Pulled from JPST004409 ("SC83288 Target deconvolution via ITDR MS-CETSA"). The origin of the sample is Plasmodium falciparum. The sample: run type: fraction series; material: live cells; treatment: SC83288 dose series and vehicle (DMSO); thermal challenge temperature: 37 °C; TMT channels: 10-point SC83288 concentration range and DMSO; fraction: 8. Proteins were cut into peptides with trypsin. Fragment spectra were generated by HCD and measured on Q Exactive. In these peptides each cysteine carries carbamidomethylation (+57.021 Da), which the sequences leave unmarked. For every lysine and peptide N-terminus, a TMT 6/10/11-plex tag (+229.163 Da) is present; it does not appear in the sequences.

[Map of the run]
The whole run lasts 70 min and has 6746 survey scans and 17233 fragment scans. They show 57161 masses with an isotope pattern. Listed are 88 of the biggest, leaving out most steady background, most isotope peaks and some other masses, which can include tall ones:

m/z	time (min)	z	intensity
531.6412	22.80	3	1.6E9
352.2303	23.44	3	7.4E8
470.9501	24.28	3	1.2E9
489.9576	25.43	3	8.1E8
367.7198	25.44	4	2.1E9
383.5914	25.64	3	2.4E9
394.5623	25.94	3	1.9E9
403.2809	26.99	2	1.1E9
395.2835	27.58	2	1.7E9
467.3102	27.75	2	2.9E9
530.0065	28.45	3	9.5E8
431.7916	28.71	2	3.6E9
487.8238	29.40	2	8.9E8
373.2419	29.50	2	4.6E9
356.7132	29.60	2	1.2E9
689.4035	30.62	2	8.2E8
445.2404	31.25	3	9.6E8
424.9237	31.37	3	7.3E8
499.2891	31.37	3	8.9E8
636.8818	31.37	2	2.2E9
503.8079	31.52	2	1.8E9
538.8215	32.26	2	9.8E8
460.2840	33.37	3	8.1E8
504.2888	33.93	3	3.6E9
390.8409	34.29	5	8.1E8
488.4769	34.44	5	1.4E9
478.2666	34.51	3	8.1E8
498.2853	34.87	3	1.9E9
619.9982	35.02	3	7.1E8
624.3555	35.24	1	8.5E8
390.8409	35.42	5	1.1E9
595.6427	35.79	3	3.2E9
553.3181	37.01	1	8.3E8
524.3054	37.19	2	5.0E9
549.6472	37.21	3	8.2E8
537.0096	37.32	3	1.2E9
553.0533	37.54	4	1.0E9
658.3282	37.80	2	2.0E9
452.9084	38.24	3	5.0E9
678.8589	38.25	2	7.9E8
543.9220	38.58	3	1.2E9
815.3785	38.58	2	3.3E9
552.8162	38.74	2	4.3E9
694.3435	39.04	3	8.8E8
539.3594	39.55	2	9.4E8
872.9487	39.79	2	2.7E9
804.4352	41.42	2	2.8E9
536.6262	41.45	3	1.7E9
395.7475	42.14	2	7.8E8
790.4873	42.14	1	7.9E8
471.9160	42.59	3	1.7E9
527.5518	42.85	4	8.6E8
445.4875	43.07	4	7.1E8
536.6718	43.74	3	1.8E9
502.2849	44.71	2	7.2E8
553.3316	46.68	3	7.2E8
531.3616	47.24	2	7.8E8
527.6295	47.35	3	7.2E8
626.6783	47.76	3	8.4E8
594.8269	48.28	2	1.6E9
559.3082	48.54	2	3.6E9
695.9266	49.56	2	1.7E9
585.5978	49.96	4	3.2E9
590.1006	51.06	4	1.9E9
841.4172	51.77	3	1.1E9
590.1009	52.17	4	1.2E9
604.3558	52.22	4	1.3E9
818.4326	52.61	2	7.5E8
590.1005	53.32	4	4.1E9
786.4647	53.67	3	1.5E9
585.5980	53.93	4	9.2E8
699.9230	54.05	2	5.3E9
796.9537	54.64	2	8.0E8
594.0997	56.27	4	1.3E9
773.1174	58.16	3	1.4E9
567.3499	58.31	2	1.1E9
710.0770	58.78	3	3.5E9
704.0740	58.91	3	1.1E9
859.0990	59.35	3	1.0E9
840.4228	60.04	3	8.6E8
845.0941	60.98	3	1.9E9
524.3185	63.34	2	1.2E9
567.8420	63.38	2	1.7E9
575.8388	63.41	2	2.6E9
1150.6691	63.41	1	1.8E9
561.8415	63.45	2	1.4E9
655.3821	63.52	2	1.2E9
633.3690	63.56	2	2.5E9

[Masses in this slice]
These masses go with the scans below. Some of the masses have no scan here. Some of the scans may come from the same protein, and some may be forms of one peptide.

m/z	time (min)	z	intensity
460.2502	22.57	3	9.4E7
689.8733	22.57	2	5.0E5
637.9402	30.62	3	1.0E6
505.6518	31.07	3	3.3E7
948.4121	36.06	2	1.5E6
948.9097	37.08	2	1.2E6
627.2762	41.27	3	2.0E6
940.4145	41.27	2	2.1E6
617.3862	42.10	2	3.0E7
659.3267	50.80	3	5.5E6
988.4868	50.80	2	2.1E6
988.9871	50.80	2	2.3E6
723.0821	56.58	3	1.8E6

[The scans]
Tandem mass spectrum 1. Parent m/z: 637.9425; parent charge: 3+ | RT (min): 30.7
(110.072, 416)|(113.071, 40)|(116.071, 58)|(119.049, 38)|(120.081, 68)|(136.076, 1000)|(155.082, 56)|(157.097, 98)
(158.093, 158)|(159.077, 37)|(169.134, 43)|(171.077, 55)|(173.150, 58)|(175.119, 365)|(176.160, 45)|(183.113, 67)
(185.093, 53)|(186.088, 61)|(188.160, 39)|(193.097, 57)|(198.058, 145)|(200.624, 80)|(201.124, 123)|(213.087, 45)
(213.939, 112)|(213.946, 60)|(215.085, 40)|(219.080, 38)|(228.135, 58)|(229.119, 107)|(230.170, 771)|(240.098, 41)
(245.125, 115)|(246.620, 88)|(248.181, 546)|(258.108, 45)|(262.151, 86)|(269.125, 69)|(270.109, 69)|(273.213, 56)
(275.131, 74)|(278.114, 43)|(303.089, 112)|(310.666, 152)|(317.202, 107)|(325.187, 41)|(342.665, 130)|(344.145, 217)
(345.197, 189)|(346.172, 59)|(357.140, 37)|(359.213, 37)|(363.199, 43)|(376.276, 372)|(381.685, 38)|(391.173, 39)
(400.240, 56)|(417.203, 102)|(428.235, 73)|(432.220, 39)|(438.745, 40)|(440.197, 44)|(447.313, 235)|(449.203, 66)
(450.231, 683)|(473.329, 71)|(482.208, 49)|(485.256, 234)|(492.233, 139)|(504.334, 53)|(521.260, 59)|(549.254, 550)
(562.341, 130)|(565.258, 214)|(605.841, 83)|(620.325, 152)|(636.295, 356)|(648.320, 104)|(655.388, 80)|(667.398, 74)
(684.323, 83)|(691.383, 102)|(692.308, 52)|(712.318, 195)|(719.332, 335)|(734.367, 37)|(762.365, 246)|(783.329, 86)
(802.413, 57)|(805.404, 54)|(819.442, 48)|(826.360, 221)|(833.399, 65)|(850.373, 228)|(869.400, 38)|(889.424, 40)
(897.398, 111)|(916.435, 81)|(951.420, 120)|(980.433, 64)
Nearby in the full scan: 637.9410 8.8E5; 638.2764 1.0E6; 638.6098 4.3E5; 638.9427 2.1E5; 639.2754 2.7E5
Assigned peaks: 136.076 [imm(Y)], 158.093 [y1-NH3], 175.119 [y1], 230.170 [cleaved tag], 245.125 [y2-NH3], 262.151 [y2], 317.202 [a1], 345.197 [b1], 346.172 [y3-NH3], 363.199 [y3], 428.235 [b2-CH4SO], 432.220 [y4-H2O], 450.231 [y4], 485.256 [b3-CH4SO], 492.233 [b2], 521.260 [a3], 549.254 [b3], 565.258 [y5], 636.295 [y6], 648.320 [b4-CH4SO], 684.323 [a4], 712.318 [b4], 719.332 [y7-CH4SO], 762.365 [b5-CH4SO], 783.329 [y7], 826.360 [b5], 833.399 [b6-CH4SO], 850.373 [y8-CH4SO], 869.400 [a6], 897.398 [b6], 951.420 [y9-CH4SO], 980.433 [b7-H2O]
Interpretation: DM[Oxidation]GYNATMM[Oxidation]ADSTSR
Probability correct: 90%
Other candidates: DM[Oxidation]GYNATM[Oxidation]MADSTSR - 5%
From: V-type proton ATPase catalytic subunit A (vapA, Q76NM6)

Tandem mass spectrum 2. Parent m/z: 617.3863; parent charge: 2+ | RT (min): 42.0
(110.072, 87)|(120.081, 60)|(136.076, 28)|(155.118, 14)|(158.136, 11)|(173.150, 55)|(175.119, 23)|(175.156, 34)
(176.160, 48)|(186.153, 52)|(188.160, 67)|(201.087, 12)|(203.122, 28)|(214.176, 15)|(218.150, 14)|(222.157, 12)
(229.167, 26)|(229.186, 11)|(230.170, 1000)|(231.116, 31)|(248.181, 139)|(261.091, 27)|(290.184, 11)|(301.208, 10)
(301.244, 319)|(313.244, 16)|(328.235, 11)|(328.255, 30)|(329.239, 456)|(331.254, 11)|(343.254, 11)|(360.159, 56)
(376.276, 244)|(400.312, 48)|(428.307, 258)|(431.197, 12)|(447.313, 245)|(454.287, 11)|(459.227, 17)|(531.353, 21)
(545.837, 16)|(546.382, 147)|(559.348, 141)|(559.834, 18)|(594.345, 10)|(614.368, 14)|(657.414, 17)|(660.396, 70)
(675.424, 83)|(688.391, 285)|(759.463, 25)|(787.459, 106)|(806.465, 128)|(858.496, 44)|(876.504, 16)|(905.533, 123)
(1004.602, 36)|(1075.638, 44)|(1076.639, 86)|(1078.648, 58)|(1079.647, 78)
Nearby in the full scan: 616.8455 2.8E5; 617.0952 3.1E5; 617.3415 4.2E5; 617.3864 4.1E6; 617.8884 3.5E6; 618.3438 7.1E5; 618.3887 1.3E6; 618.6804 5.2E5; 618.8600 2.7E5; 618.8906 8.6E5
Assigned peaks: 203.122 [VM-CO internal], 230.170 [cleaved tag], 231.116 [VM internal], 261.091 [ME internal], 301.244 [a1], 329.239 [b1], 360.159 [VME internal], 376.276 [y1], 400.312 [a2], 428.307 [b2], 431.197 [MEVA internal], 447.313 [y2], 459.227 [VMEV internal], 531.353 [a3], 546.382 [y3], 559.348 [b3], 657.414 [y4-H2O], 660.396 [a4], 675.424 [y4], 688.391 [b4], 759.463 [a5], 787.459 [b5], 806.465 [y5], 858.496 [b6], 905.533 [y6]
Interpretation: VVMEVAK
Probability correct: 99%
Other candidates: none found
From: V-type proton ATPase catalytic subunit A (vapA, Q76NM6)

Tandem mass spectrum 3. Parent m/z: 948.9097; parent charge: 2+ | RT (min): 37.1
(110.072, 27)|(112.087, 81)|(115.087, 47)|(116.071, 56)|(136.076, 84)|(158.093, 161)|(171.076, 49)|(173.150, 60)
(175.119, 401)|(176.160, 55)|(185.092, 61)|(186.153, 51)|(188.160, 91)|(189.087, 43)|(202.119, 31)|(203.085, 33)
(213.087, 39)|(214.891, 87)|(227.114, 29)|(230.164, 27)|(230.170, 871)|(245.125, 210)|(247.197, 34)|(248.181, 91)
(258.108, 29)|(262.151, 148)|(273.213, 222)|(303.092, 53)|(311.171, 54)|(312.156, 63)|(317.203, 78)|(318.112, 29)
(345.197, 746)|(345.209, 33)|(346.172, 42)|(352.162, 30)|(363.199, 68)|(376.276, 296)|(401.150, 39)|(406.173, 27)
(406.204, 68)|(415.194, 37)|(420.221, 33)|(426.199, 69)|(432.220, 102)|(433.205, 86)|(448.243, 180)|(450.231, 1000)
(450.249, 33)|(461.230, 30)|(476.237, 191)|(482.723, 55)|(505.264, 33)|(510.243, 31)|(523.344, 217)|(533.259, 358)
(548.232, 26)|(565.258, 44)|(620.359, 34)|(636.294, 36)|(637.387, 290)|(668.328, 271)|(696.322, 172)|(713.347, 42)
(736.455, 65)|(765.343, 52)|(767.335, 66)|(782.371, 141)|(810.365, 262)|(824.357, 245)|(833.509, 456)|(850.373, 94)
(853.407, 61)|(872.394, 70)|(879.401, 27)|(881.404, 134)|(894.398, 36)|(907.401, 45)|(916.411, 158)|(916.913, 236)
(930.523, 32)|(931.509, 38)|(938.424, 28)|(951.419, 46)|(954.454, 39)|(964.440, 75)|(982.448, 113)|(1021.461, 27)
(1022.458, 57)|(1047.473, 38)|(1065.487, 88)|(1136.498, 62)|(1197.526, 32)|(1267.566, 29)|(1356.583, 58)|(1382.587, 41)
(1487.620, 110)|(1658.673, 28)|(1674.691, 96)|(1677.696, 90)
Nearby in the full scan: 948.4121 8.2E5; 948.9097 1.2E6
Assigned peaks: 112.087 [imm(R-NH3)], 136.076 [imm(Y)], 158.093 [y1-NH3], 171.076 [ST-H2O internal], 175.119 [y1], 189.087 [ST internal], 203.085 [MA internal], 230.170 [cleaved tag], 245.125 [y2-NH3], 262.151 [y2], 317.203 [a1], 318.112 [MAD internal], 345.197 [b1], 346.172 [y3-NH3], 363.199 [y3], 406.173 [GYNA internal], 432.220 [y4-H2O], 433.205 [y4-NH3], 448.243 [a2], 450.231 [y4], 476.237 [b2], 505.264 [a3], 533.259 [b3], 548.232 [y5-NH3], 565.258 [y5], 636.294 [y6], 668.328 [a4], 696.322 [b4], 767.335 [y7], 782.371 [a5], 810.365 [b5], 850.373 [y8-CH4SO], 853.407 [a6], 881.404 [b6], 916.411 [p-CH4SO++], 916.913 [p-CH4SO++ 13C], 951.419 [y9-CH4SO], 954.454 [a7], 964.440 [b7-H2O], 982.448 [b7], 1022.458 [y10-CH4SO], 1065.487 [b8-CH4SO], 1136.498 [y11-CH4SO], 1267.566 [b10-CH4SO], 1356.583 [y13-CH4SO], 1382.587 [b11-CH4SO], 1487.620 [y14-CH4SO]
Interpretation: DMGYNATM[Oxidation]MADSTSR selected as M+1
Probability correct: 95%
Other candidates: none found
From: V-type proton ATPase catalytic subunit A (vapA, Q76NM6)

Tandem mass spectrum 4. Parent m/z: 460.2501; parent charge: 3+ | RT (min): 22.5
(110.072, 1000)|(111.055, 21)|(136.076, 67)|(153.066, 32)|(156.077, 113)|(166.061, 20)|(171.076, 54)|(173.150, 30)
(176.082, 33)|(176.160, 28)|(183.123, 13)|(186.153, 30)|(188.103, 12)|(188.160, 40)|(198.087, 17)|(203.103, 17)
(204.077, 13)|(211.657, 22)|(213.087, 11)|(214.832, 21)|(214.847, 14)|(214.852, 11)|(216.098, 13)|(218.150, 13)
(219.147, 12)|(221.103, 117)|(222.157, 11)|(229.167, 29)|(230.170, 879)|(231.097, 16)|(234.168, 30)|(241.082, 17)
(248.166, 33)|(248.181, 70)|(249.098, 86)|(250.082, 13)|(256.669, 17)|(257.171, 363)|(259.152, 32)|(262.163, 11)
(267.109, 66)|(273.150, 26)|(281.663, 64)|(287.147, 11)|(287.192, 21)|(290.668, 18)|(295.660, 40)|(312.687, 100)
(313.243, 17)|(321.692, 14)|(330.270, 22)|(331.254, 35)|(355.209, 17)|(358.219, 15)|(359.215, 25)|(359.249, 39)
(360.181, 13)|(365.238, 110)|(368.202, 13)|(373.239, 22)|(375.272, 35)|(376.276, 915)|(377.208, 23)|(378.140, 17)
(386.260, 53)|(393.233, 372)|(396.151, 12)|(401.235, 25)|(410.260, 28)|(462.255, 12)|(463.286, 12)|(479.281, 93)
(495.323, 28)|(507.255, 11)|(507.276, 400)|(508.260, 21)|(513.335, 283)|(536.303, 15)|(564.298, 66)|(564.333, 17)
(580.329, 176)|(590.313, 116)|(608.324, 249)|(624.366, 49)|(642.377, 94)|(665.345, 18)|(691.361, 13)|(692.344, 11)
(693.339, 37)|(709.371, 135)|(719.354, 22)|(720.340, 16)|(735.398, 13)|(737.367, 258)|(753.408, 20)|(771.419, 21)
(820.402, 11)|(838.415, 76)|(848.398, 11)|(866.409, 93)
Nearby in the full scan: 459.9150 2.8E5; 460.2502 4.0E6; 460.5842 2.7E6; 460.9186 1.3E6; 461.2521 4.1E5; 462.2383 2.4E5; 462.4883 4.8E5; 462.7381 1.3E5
Assigned peaks: 110.072 [imm(H)], 136.076 [imm(Y)], 188.103 [NT-CO internal], 198.087 [NT-H2O internal], 203.103 [TE-CO internal], 213.087 [TE-H2O internal], 216.098 [NT internal], 230.170 [cleaved tag], 231.097 [TE internal], 249.098 [EH-H2O internal], 257.171 [y2++], 267.109 [EH internal], 312.687 [y3-H2O++], 321.692 [y3++], 359.249 [y1-NH3], 365.238 [a1], 376.276 [y1], 377.208 [y4-H2O++], 378.140 [EEH-H2O internal], 393.233 [b1], 396.151 [EEH internal], 479.281 [a2], 495.323 [y2-H2O], 507.276 [b2], 513.335 [y2], 580.329 [a3], 590.313 [b3-H2O], 608.324 [b3], 624.366 [y3-H2O], 642.377 [y3], 709.371 [a4], 719.354 [b4-H2O], 720.340 [b4-NH3], 737.367 [b4], 753.408 [y4-H2O], 771.419 [y4], 838.415 [a5], 848.398 [b5-H2O], 866.409 [b5]
Interpretation: YNTEEHK
Probability correct: 99%
Other candidates: none found
From: transketolase (PF3D7_0610800, C6KSV3)

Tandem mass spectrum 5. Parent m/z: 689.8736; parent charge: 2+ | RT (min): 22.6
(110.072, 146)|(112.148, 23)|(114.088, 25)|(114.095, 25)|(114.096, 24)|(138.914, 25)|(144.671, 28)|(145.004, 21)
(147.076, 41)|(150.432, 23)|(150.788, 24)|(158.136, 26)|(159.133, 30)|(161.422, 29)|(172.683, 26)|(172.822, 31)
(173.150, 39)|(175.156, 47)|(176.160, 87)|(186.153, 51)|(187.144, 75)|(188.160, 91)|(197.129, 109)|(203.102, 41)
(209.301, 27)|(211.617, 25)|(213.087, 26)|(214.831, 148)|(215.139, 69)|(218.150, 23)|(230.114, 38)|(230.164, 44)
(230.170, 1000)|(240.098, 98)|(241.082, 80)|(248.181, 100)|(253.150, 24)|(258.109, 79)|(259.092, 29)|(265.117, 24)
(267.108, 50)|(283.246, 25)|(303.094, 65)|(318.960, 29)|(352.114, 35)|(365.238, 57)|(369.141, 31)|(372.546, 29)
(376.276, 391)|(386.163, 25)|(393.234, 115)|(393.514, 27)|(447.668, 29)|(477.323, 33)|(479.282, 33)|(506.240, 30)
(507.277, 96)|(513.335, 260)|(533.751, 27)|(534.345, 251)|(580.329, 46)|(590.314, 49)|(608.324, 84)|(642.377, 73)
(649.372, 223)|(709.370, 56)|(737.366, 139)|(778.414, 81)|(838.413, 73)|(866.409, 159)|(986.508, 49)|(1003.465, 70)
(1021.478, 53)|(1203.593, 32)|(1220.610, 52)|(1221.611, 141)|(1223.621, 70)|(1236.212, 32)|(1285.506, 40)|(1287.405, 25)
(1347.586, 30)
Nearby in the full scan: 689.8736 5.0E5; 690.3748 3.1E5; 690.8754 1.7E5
The same neutral mass as scan 4, at another charge and at about the same time. The peaks in common include that scan's b1, b2, b3, b4, b5, y1, y2 and y3.
Assigned peaks: 110.072 [imm(H)], 230.170 [cleaved tag], 365.238 [a1], 376.276 [y1], 393.234 [b1], 479.282 [a2], 507.277 [b2], 513.335 [y2], 580.329 [a3], 590.314 [b3-H2O], 608.324 [b3], 642.377 [y3], 709.370 [a4], 737.366 [b4], 838.413 [a5], 866.409 [b5], 986.508 [y6], 1003.465 [b6]
Interpretation: YNTEEHK
Probability correct: 98%
Other candidates: none found
From: transketolase (PF3D7_0610800, C6KSV3)

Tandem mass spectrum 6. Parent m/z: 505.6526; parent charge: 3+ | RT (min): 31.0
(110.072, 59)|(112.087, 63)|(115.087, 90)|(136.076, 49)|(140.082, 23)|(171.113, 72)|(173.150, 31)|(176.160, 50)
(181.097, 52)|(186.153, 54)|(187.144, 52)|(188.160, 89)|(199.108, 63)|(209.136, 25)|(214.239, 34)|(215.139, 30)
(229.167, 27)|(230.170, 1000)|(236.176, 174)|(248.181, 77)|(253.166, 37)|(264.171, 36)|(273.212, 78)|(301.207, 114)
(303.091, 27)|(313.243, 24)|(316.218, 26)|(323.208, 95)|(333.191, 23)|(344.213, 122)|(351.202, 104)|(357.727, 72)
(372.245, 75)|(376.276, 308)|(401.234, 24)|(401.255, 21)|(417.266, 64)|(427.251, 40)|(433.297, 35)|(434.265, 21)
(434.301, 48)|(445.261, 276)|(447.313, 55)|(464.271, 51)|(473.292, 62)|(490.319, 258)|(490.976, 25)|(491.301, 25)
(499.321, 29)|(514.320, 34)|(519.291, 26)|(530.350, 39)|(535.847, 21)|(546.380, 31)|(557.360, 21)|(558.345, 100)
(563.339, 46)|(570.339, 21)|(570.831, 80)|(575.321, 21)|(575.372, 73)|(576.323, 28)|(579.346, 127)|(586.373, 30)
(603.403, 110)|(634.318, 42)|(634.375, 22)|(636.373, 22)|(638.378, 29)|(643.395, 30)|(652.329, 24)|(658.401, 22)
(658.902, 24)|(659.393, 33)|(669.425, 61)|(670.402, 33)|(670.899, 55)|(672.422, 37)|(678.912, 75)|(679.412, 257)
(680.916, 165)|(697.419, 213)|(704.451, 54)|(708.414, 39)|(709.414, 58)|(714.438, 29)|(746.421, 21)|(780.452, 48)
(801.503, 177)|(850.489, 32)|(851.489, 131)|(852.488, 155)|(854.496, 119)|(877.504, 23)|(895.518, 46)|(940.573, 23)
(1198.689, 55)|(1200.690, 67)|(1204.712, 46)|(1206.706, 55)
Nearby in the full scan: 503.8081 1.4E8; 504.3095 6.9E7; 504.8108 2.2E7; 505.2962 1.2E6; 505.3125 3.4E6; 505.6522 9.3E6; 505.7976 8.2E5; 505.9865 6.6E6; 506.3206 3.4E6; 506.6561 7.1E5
Assigned peaks: 112.087 [imm(R-NH3)], 230.170 [cleaved tag], 316.218 [a1], 344.213 [b1], 357.727 [b4++], 376.276 [y1], 401.255 [y5++], 417.266 [a2], 427.251 [b2-H2O], 445.261 [b2], 473.292 [y2-NH3], 490.319 [y2], 530.350 [a3], 535.847 [y7++], 558.345 [b3], 570.339 [b8++], 586.373 [y8++], 603.403 [y3], 697.419 [b4-NH3], 704.451 [y4], 801.503 [y5], 895.518 [b6-NH3], 940.573 [y6-NH3]
Interpretation: NTLRPTINK
Probability correct: 99%
Other candidates: none found
From: V-type proton ATPase catalytic subunit A (vapA, Q76NM6)

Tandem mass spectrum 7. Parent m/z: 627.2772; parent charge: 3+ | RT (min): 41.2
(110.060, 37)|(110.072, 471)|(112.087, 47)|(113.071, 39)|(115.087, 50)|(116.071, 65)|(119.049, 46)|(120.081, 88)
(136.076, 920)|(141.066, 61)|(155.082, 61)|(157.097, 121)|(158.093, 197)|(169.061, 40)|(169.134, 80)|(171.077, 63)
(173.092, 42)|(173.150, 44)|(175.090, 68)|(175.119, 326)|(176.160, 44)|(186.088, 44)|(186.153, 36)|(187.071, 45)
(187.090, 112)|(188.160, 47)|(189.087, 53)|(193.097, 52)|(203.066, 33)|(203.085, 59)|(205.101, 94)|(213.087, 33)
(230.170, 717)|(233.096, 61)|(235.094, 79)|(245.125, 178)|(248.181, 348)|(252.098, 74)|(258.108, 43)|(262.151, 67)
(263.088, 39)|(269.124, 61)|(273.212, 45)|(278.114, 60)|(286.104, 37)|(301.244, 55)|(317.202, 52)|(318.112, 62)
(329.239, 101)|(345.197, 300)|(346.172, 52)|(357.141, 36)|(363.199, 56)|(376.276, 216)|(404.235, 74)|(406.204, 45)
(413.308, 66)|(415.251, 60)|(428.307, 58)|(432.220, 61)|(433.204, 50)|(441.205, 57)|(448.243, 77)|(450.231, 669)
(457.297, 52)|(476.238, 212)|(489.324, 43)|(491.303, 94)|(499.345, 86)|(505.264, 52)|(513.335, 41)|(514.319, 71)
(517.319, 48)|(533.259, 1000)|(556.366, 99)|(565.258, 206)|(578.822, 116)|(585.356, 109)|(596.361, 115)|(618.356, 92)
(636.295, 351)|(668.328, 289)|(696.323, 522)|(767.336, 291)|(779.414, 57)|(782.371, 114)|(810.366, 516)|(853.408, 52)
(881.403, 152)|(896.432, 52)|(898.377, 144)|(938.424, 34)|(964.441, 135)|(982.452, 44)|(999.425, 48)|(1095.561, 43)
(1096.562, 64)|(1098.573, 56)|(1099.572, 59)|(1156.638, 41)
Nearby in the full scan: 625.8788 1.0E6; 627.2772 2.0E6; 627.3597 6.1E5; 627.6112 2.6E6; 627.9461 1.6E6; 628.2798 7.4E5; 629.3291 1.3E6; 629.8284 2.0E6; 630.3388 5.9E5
Compared with scan 1, this peptide measures about 32.00 Da lighter. The peaks in common include scan 1's b1, y1, y2, y3, y4, y5 and y6.
Assigned peaks: 112.087 [imm(R-NH3)], 136.076 [imm(Y)], 155.082 [AT-H2O internal], 158.093 [y1-NH3], 171.077 [ST-H2O internal], 173.092 [AT internal], 175.090 [MA-CO internal], 175.119 [y1], 186.088 [NA internal], 187.071 [AD internal], 189.087 [ST internal], 203.066 [DS internal], 203.085 [MA internal], 205.101 [TM-CO internal], 230.170 [cleaved tag], 233.096 [TM internal], 235.094 [MM-CO internal], 245.125 [y2-NH3], 262.151 [y2], 263.088 [MM internal], 278.114 [YN internal], 317.202 [a1], 318.112 [MAD internal], 345.197 [b1], 346.172 [y3-NH3], 363.199 [y3], 432.220 [y4-H2O], 433.204 [y4-NH3], 448.243 [a2], 450.231 [y4], 476.238 [b2], 505.264 [a3], 533.259 [b3], 565.258 [y5], 636.295 [y6], 668.328 [a4], 696.323 [b4], 767.336 [y7], 782.371 [a5], 810.366 [b5], 853.408 [a6], 881.403 [b6], 898.377 [y8], 964.441 [b7-H2O], 982.452 [b7], 999.425 [y9]
Interpretation: DMGYNATMMADSTSR
Probability correct: 99%
Other candidates: none found
From: V-type proton ATPase catalytic subunit A (vapA, Q76NM6)

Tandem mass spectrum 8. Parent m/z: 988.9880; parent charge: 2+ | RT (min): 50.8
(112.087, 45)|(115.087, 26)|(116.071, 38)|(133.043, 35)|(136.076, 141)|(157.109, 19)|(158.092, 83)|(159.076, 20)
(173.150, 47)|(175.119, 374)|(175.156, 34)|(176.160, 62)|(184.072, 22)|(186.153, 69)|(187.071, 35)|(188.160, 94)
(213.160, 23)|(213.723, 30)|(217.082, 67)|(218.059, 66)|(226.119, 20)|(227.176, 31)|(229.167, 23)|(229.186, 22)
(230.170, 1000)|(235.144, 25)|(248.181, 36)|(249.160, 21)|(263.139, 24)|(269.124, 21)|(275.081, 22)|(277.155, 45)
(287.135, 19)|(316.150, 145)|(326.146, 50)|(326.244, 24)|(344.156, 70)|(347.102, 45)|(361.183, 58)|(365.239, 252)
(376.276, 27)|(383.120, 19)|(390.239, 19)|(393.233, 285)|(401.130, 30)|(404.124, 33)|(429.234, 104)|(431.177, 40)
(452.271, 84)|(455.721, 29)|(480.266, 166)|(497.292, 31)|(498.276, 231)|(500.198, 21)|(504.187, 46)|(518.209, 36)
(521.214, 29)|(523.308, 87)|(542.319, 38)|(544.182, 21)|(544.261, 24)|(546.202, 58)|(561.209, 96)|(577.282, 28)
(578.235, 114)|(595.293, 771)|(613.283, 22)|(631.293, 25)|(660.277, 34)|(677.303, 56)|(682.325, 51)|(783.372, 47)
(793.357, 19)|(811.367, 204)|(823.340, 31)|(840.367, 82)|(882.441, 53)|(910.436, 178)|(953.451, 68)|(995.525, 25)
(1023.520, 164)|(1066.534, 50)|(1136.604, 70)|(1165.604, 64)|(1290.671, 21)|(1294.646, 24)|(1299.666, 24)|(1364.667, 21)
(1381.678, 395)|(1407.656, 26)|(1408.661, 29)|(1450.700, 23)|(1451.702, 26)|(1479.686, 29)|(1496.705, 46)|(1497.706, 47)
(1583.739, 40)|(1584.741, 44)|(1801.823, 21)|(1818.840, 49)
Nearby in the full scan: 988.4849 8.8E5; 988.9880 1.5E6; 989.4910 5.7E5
Assigned peaks: 112.087 [imm(R-NH3)], 133.043 [imm(C(cam))], 136.076 [imm(Y)], 157.109 [y1-H2O], 158.092 [y1-NH3], 159.076 [GE-CO internal], 175.119 [y1], 187.071 [GE internal], 213.160 [VI internal], 217.082 [SE internal], 218.059 [GC internal], 227.176 [II internal], 230.170 [cleaved tag], 235.144 [YV-CO internal], 249.160 [IY-CO internal], 263.139 [YV internal], 275.081 [GCG internal], 277.155 [IY internal], 287.135 [y2-NH3], 316.150 [SEV internal], 326.244 [VII internal], 344.156 [y3-NH3], 347.102 [CGE internal], 361.183 [y3], 365.239 [a1], 390.239 [IIY internal], 393.233 [b1], 404.124 [GCGE internal], 429.234 [SEVI internal], 431.177 [N[Deamidated]SEV internal], 452.271 [a2], 480.266 [b2], 504.187 [y4-NH3], 521.214 [y4], 561.209 [y5-NH3], 577.282 [b3-H2O], 578.235 [y5], 595.293 [b3], 660.277 [y6-NH3], 677.303 [y6], 682.325 [b4], 783.372 [y14-H2O++], 793.357 [b5-H2O], 811.367 [b5], 823.340 [y7-NH3], 840.367 [y7], 882.441 [a6], 910.436 [b6], 953.451 [y8], 995.525 [a7], 1023.520 [b7], 1066.534 [y9], 1136.604 [b8], 1165.604 [y10], 1294.646 [y11], 1299.666 [b9], 1381.678 [y12], 1479.686 [y13-NH3], 1496.705 [y13], 1497.706 [y13 13C], 1583.739 [y14], 1584.741 [y14 13C]
Interpretation: YSN[Deamidated]SEVIIYVGCGER selected as M+1
Probability correct: 90%
Other candidates: none found
From: V-type proton ATPase catalytic subunit A (vapA, Q76NM6)

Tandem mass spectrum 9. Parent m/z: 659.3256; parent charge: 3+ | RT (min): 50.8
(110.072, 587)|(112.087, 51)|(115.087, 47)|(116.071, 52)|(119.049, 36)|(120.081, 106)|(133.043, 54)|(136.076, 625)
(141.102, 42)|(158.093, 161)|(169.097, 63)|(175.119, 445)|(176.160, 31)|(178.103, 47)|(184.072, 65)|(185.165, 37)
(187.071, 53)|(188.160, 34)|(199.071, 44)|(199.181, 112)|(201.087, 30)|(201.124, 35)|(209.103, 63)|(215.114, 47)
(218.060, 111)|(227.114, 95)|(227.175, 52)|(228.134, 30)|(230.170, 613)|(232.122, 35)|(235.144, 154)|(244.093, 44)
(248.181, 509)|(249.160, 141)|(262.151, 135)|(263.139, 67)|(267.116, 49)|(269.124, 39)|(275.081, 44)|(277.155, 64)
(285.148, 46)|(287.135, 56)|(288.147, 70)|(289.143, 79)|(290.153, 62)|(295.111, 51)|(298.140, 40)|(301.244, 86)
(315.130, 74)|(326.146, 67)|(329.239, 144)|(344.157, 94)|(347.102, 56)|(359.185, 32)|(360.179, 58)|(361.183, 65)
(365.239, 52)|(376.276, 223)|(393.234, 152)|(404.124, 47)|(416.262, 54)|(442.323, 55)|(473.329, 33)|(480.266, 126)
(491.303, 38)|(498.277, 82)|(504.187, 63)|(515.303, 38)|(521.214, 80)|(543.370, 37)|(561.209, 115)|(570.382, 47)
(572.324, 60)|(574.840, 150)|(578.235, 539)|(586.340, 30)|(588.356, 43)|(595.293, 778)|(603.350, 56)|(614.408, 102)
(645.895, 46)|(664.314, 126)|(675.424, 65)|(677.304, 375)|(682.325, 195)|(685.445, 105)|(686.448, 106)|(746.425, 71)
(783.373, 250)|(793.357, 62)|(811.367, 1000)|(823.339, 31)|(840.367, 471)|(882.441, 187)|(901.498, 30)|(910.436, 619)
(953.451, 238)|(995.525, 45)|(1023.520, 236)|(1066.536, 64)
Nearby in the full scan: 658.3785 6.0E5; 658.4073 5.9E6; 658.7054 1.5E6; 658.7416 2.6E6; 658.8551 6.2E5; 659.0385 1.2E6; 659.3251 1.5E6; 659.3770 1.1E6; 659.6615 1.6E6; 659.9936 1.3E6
Assigned peaks: 112.087 [imm(R-NH3)], 133.043 [imm(C(cam))], 136.076 [imm(Y)], 158.093 [y1-NH3], 175.119 [y1], 187.071 [GE internal], 199.181 [II-CO internal], 218.060 [GC internal], 227.175 [II internal], 230.170 [cleaved tag], 235.144 [YV-CO internal], 249.160 [IY-CO internal], 263.139 [YV internal], 275.081 [GCG internal], 277.155 [IY internal], 287.135 [y2-NH3], 344.157 [y3-NH3], 347.102 [CGE internal], 361.183 [y3], 365.239 [a1], 393.234 [b1], 404.124 [GCGE internal], 480.266 [b2], 504.187 [y4-NH3], 521.214 [y4], 561.209 [y5-NH3], 578.235 [y5], 595.293 [b3], 664.314 [b4-H2O], 677.304 [y6], 682.325 [b4], 783.373 [y14-H2O++], 793.357 [b5-H2O], 811.367 [b5], 823.339 [y7-NH3], 840.367 [y7], 882.441 [a6], 910.436 [b6], 953.451 [y8], 995.525 [a7], 1023.520 [b7], 1066.536 [y9]
Interpretation: YSN[Deamidated]SEVIIYVGCGER
Probability correct: 99%
Other candidates: none found
From: V-type proton ATPase catalytic subunit A (vapA, Q76NM6)

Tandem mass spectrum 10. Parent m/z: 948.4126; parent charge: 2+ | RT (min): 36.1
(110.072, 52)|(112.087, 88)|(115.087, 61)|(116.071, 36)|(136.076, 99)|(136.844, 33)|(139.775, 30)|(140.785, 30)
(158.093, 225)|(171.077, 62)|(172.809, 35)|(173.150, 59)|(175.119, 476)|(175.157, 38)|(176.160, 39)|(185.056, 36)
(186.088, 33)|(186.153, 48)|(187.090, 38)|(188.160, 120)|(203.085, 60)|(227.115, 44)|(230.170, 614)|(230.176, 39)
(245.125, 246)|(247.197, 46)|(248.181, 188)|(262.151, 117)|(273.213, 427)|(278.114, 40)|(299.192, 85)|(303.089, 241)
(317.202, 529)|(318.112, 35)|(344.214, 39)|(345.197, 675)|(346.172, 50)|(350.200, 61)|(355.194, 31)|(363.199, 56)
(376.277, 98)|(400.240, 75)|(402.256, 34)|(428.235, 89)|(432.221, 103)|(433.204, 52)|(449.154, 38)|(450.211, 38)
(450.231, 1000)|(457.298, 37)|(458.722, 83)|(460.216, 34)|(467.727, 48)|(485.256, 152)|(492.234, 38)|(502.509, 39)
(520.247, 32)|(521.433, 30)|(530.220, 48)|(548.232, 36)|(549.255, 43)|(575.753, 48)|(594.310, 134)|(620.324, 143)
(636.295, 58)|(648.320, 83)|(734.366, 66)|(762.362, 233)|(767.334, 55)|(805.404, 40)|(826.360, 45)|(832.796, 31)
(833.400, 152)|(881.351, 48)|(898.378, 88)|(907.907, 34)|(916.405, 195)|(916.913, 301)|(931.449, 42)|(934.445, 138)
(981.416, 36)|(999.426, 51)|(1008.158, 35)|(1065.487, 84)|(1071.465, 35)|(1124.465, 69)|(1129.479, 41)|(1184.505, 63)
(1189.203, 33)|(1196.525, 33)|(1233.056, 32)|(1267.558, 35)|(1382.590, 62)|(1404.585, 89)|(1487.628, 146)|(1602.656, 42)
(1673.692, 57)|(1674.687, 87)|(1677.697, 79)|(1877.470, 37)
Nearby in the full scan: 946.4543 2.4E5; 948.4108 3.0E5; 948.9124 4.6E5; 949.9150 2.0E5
Compared with scan 1, this peptide measures about 16.00 Da lighter. Shared peaks include scan 1's b2, b3, b5, y1, y2, y3, y4 and y6. Shifted by that mass: that scan's y7 to 767.334.
Assigned peaks: 112.087 [imm(R-NH3)], 136.076 [imm(Y)], 158.093 [y1-NH3], 175.119 [y1], 186.088 [NA internal], 203.085 [MA internal], 230.170 [cleaved tag], 245.125 [y2-NH3], 262.151 [y2], 278.114 [YN internal], 317.202 [a1], 318.112 [MAD internal], 345.197 [b1], 346.172 [y3-NH3], 363.199 [y3], 428.235 [b2-CH4SO], 432.221 [y4-H2O], 433.204 [y4-NH3], 449.154 [MMAD internal], 450.231 [y4], 485.256 [b3-CH4SO], 492.234 [b2], 548.232 [y5-NH3], 549.255 [b3], 636.295 [y6], 648.320 [b4-CH4SO], 762.362 [b5-CH4SO], 767.334 [y7], 826.360 [b5], 833.400 [b6-CH4SO], 881.351 [y8-NH3], 898.378 [y8], 934.445 [b7-CH4SO], 981.416 [b7-NH3], 999.426 [y9], 1065.487 [b8-CH4SO], 1129.479 [b8], 1184.505 [y11], 1196.525 [b9-CH4SO], 1267.558 [b10-CH4SO], 1382.590 [b11-CH4SO], 1404.585 [y13], 1487.628 [y14-CH4SO]
Interpretation: DM[Oxidation]GYNATMMADSTSR
Probability correct: 99%
Other candidates: none found
From: V-type proton ATPase catalytic subunit A (vapA, Q76NM6)

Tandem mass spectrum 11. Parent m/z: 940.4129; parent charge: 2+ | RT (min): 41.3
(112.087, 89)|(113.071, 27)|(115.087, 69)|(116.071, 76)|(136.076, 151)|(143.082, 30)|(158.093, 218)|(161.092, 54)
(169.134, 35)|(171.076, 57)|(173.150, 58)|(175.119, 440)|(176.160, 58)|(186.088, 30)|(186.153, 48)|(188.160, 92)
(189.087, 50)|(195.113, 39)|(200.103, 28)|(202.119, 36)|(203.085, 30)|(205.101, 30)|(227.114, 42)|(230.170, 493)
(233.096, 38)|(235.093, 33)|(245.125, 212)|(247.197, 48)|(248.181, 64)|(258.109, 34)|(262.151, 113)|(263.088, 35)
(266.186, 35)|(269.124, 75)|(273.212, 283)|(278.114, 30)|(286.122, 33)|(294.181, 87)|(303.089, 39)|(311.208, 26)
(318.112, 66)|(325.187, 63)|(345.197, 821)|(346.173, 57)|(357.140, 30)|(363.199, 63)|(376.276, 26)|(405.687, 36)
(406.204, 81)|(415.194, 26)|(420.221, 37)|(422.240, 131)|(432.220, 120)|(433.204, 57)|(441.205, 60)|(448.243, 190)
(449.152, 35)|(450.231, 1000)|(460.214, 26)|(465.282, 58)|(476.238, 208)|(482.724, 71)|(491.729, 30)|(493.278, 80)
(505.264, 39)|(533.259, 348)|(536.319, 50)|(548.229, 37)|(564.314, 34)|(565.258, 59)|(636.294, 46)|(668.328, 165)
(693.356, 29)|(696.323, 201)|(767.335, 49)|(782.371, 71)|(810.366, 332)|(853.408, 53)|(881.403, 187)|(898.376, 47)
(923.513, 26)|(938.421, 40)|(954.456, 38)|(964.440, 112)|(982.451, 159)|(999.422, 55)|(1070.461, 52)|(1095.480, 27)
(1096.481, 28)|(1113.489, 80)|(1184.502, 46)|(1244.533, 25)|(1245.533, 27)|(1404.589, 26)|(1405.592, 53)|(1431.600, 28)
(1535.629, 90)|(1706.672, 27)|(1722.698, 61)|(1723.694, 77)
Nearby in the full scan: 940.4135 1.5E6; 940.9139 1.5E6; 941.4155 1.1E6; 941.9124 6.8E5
Same neutral mass as scan 7, in a different charge state and at about the same time. Recurring here: that scan's y2, y3, y4, y5, y6, y7, y8 and y9.
Assigned peaks: 112.087 [imm(R-NH3)], 136.076 [imm(Y)], 158.093 [y1-NH3], 161.092 [ST-CO internal], 171.076 [ST-H2O internal], 175.119 [y1], 186.088 [NA internal], 189.087 [ST internal], 203.085 [MA internal], 205.101 [TM-CO internal], 230.170 [cleaved tag], 233.096 [TM internal], 235.093 [MM-CO internal], 245.125 [y2-NH3], 262.151 [y2], 263.088 [MM internal], 278.114 [YN internal], 318.112 [MAD internal], 345.197 [b1], 346.173 [y3-NH3], 363.199 [y3], 432.220 [y4-H2O], 433.204 [y4-NH3], 448.243 [a2], 449.152 [MMAD internal], 450.231 [y4], 476.238 [b2], 505.264 [a3], 533.259 [b3], 548.229 [y5-NH3], 565.258 [y5], 636.294 [y6], 668.328 [a4], 696.323 [b4], 767.335 [y7], 782.371 [a5], 810.366 [b5], 853.408 [a6], 881.403 [b6], 898.376 [y8], 954.456 [a7], 964.440 [b7-H2O], 982.451 [b7], 999.422 [y9], 1070.461 [y10], 1095.480 [b8-H2O], 1096.481 [b8-H2O 13C], 1113.489 [b8], 1184.502 [y11], 1244.533 [b9], 1245.533 [b9 13C], 1404.589 [y13], 1535.629 [y14]
Interpretation: DMGYNATMMADSTSR
Probability correct: 99%
Other candidates: none found
From: V-type proton ATPase catalytic subunit A (vapA, Q76NM6)

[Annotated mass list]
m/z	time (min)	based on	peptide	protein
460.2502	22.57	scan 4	YNTEEHK	transketolase (C6KSV3)
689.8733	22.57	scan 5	YNTEEHK	transketolase (C6KSV3)
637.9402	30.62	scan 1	DM[Oxidation]GYNATMM[Oxidation]ADSTSR (site uncertain)	vapA
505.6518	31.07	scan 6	NTLRPTINK	vapA
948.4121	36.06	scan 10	DM[Oxidation]GYNATMMADSTSR	vapA
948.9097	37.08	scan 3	DMGYNATM[Oxidation]MADSTSR selected as M+1	vapA
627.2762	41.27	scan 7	DMGYNATMMADSTSR	vapA
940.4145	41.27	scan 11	DMGYNATMMADSTSR	vapA
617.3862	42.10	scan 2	VVMEVAK	vapA
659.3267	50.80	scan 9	YSN[Deamidated]SEVIIYVGCGER	vapA
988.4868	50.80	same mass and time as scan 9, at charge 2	YSN[Deamidated]SEVIIYVGCGER	vapA
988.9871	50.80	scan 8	YSN[Deamidated]SEVIIYVGCGER selected as M+1	vapA
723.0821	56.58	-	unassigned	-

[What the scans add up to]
- Scans 1, 2, 3, 6, 7, 8, 9, 10 and 11: 4 peptides of V-type proton ATPase catalytic subunit A (vapA, Q76NM6). These scans cover residues 260-274, 333-347, 501-507 and 566-574 of its 611 residues.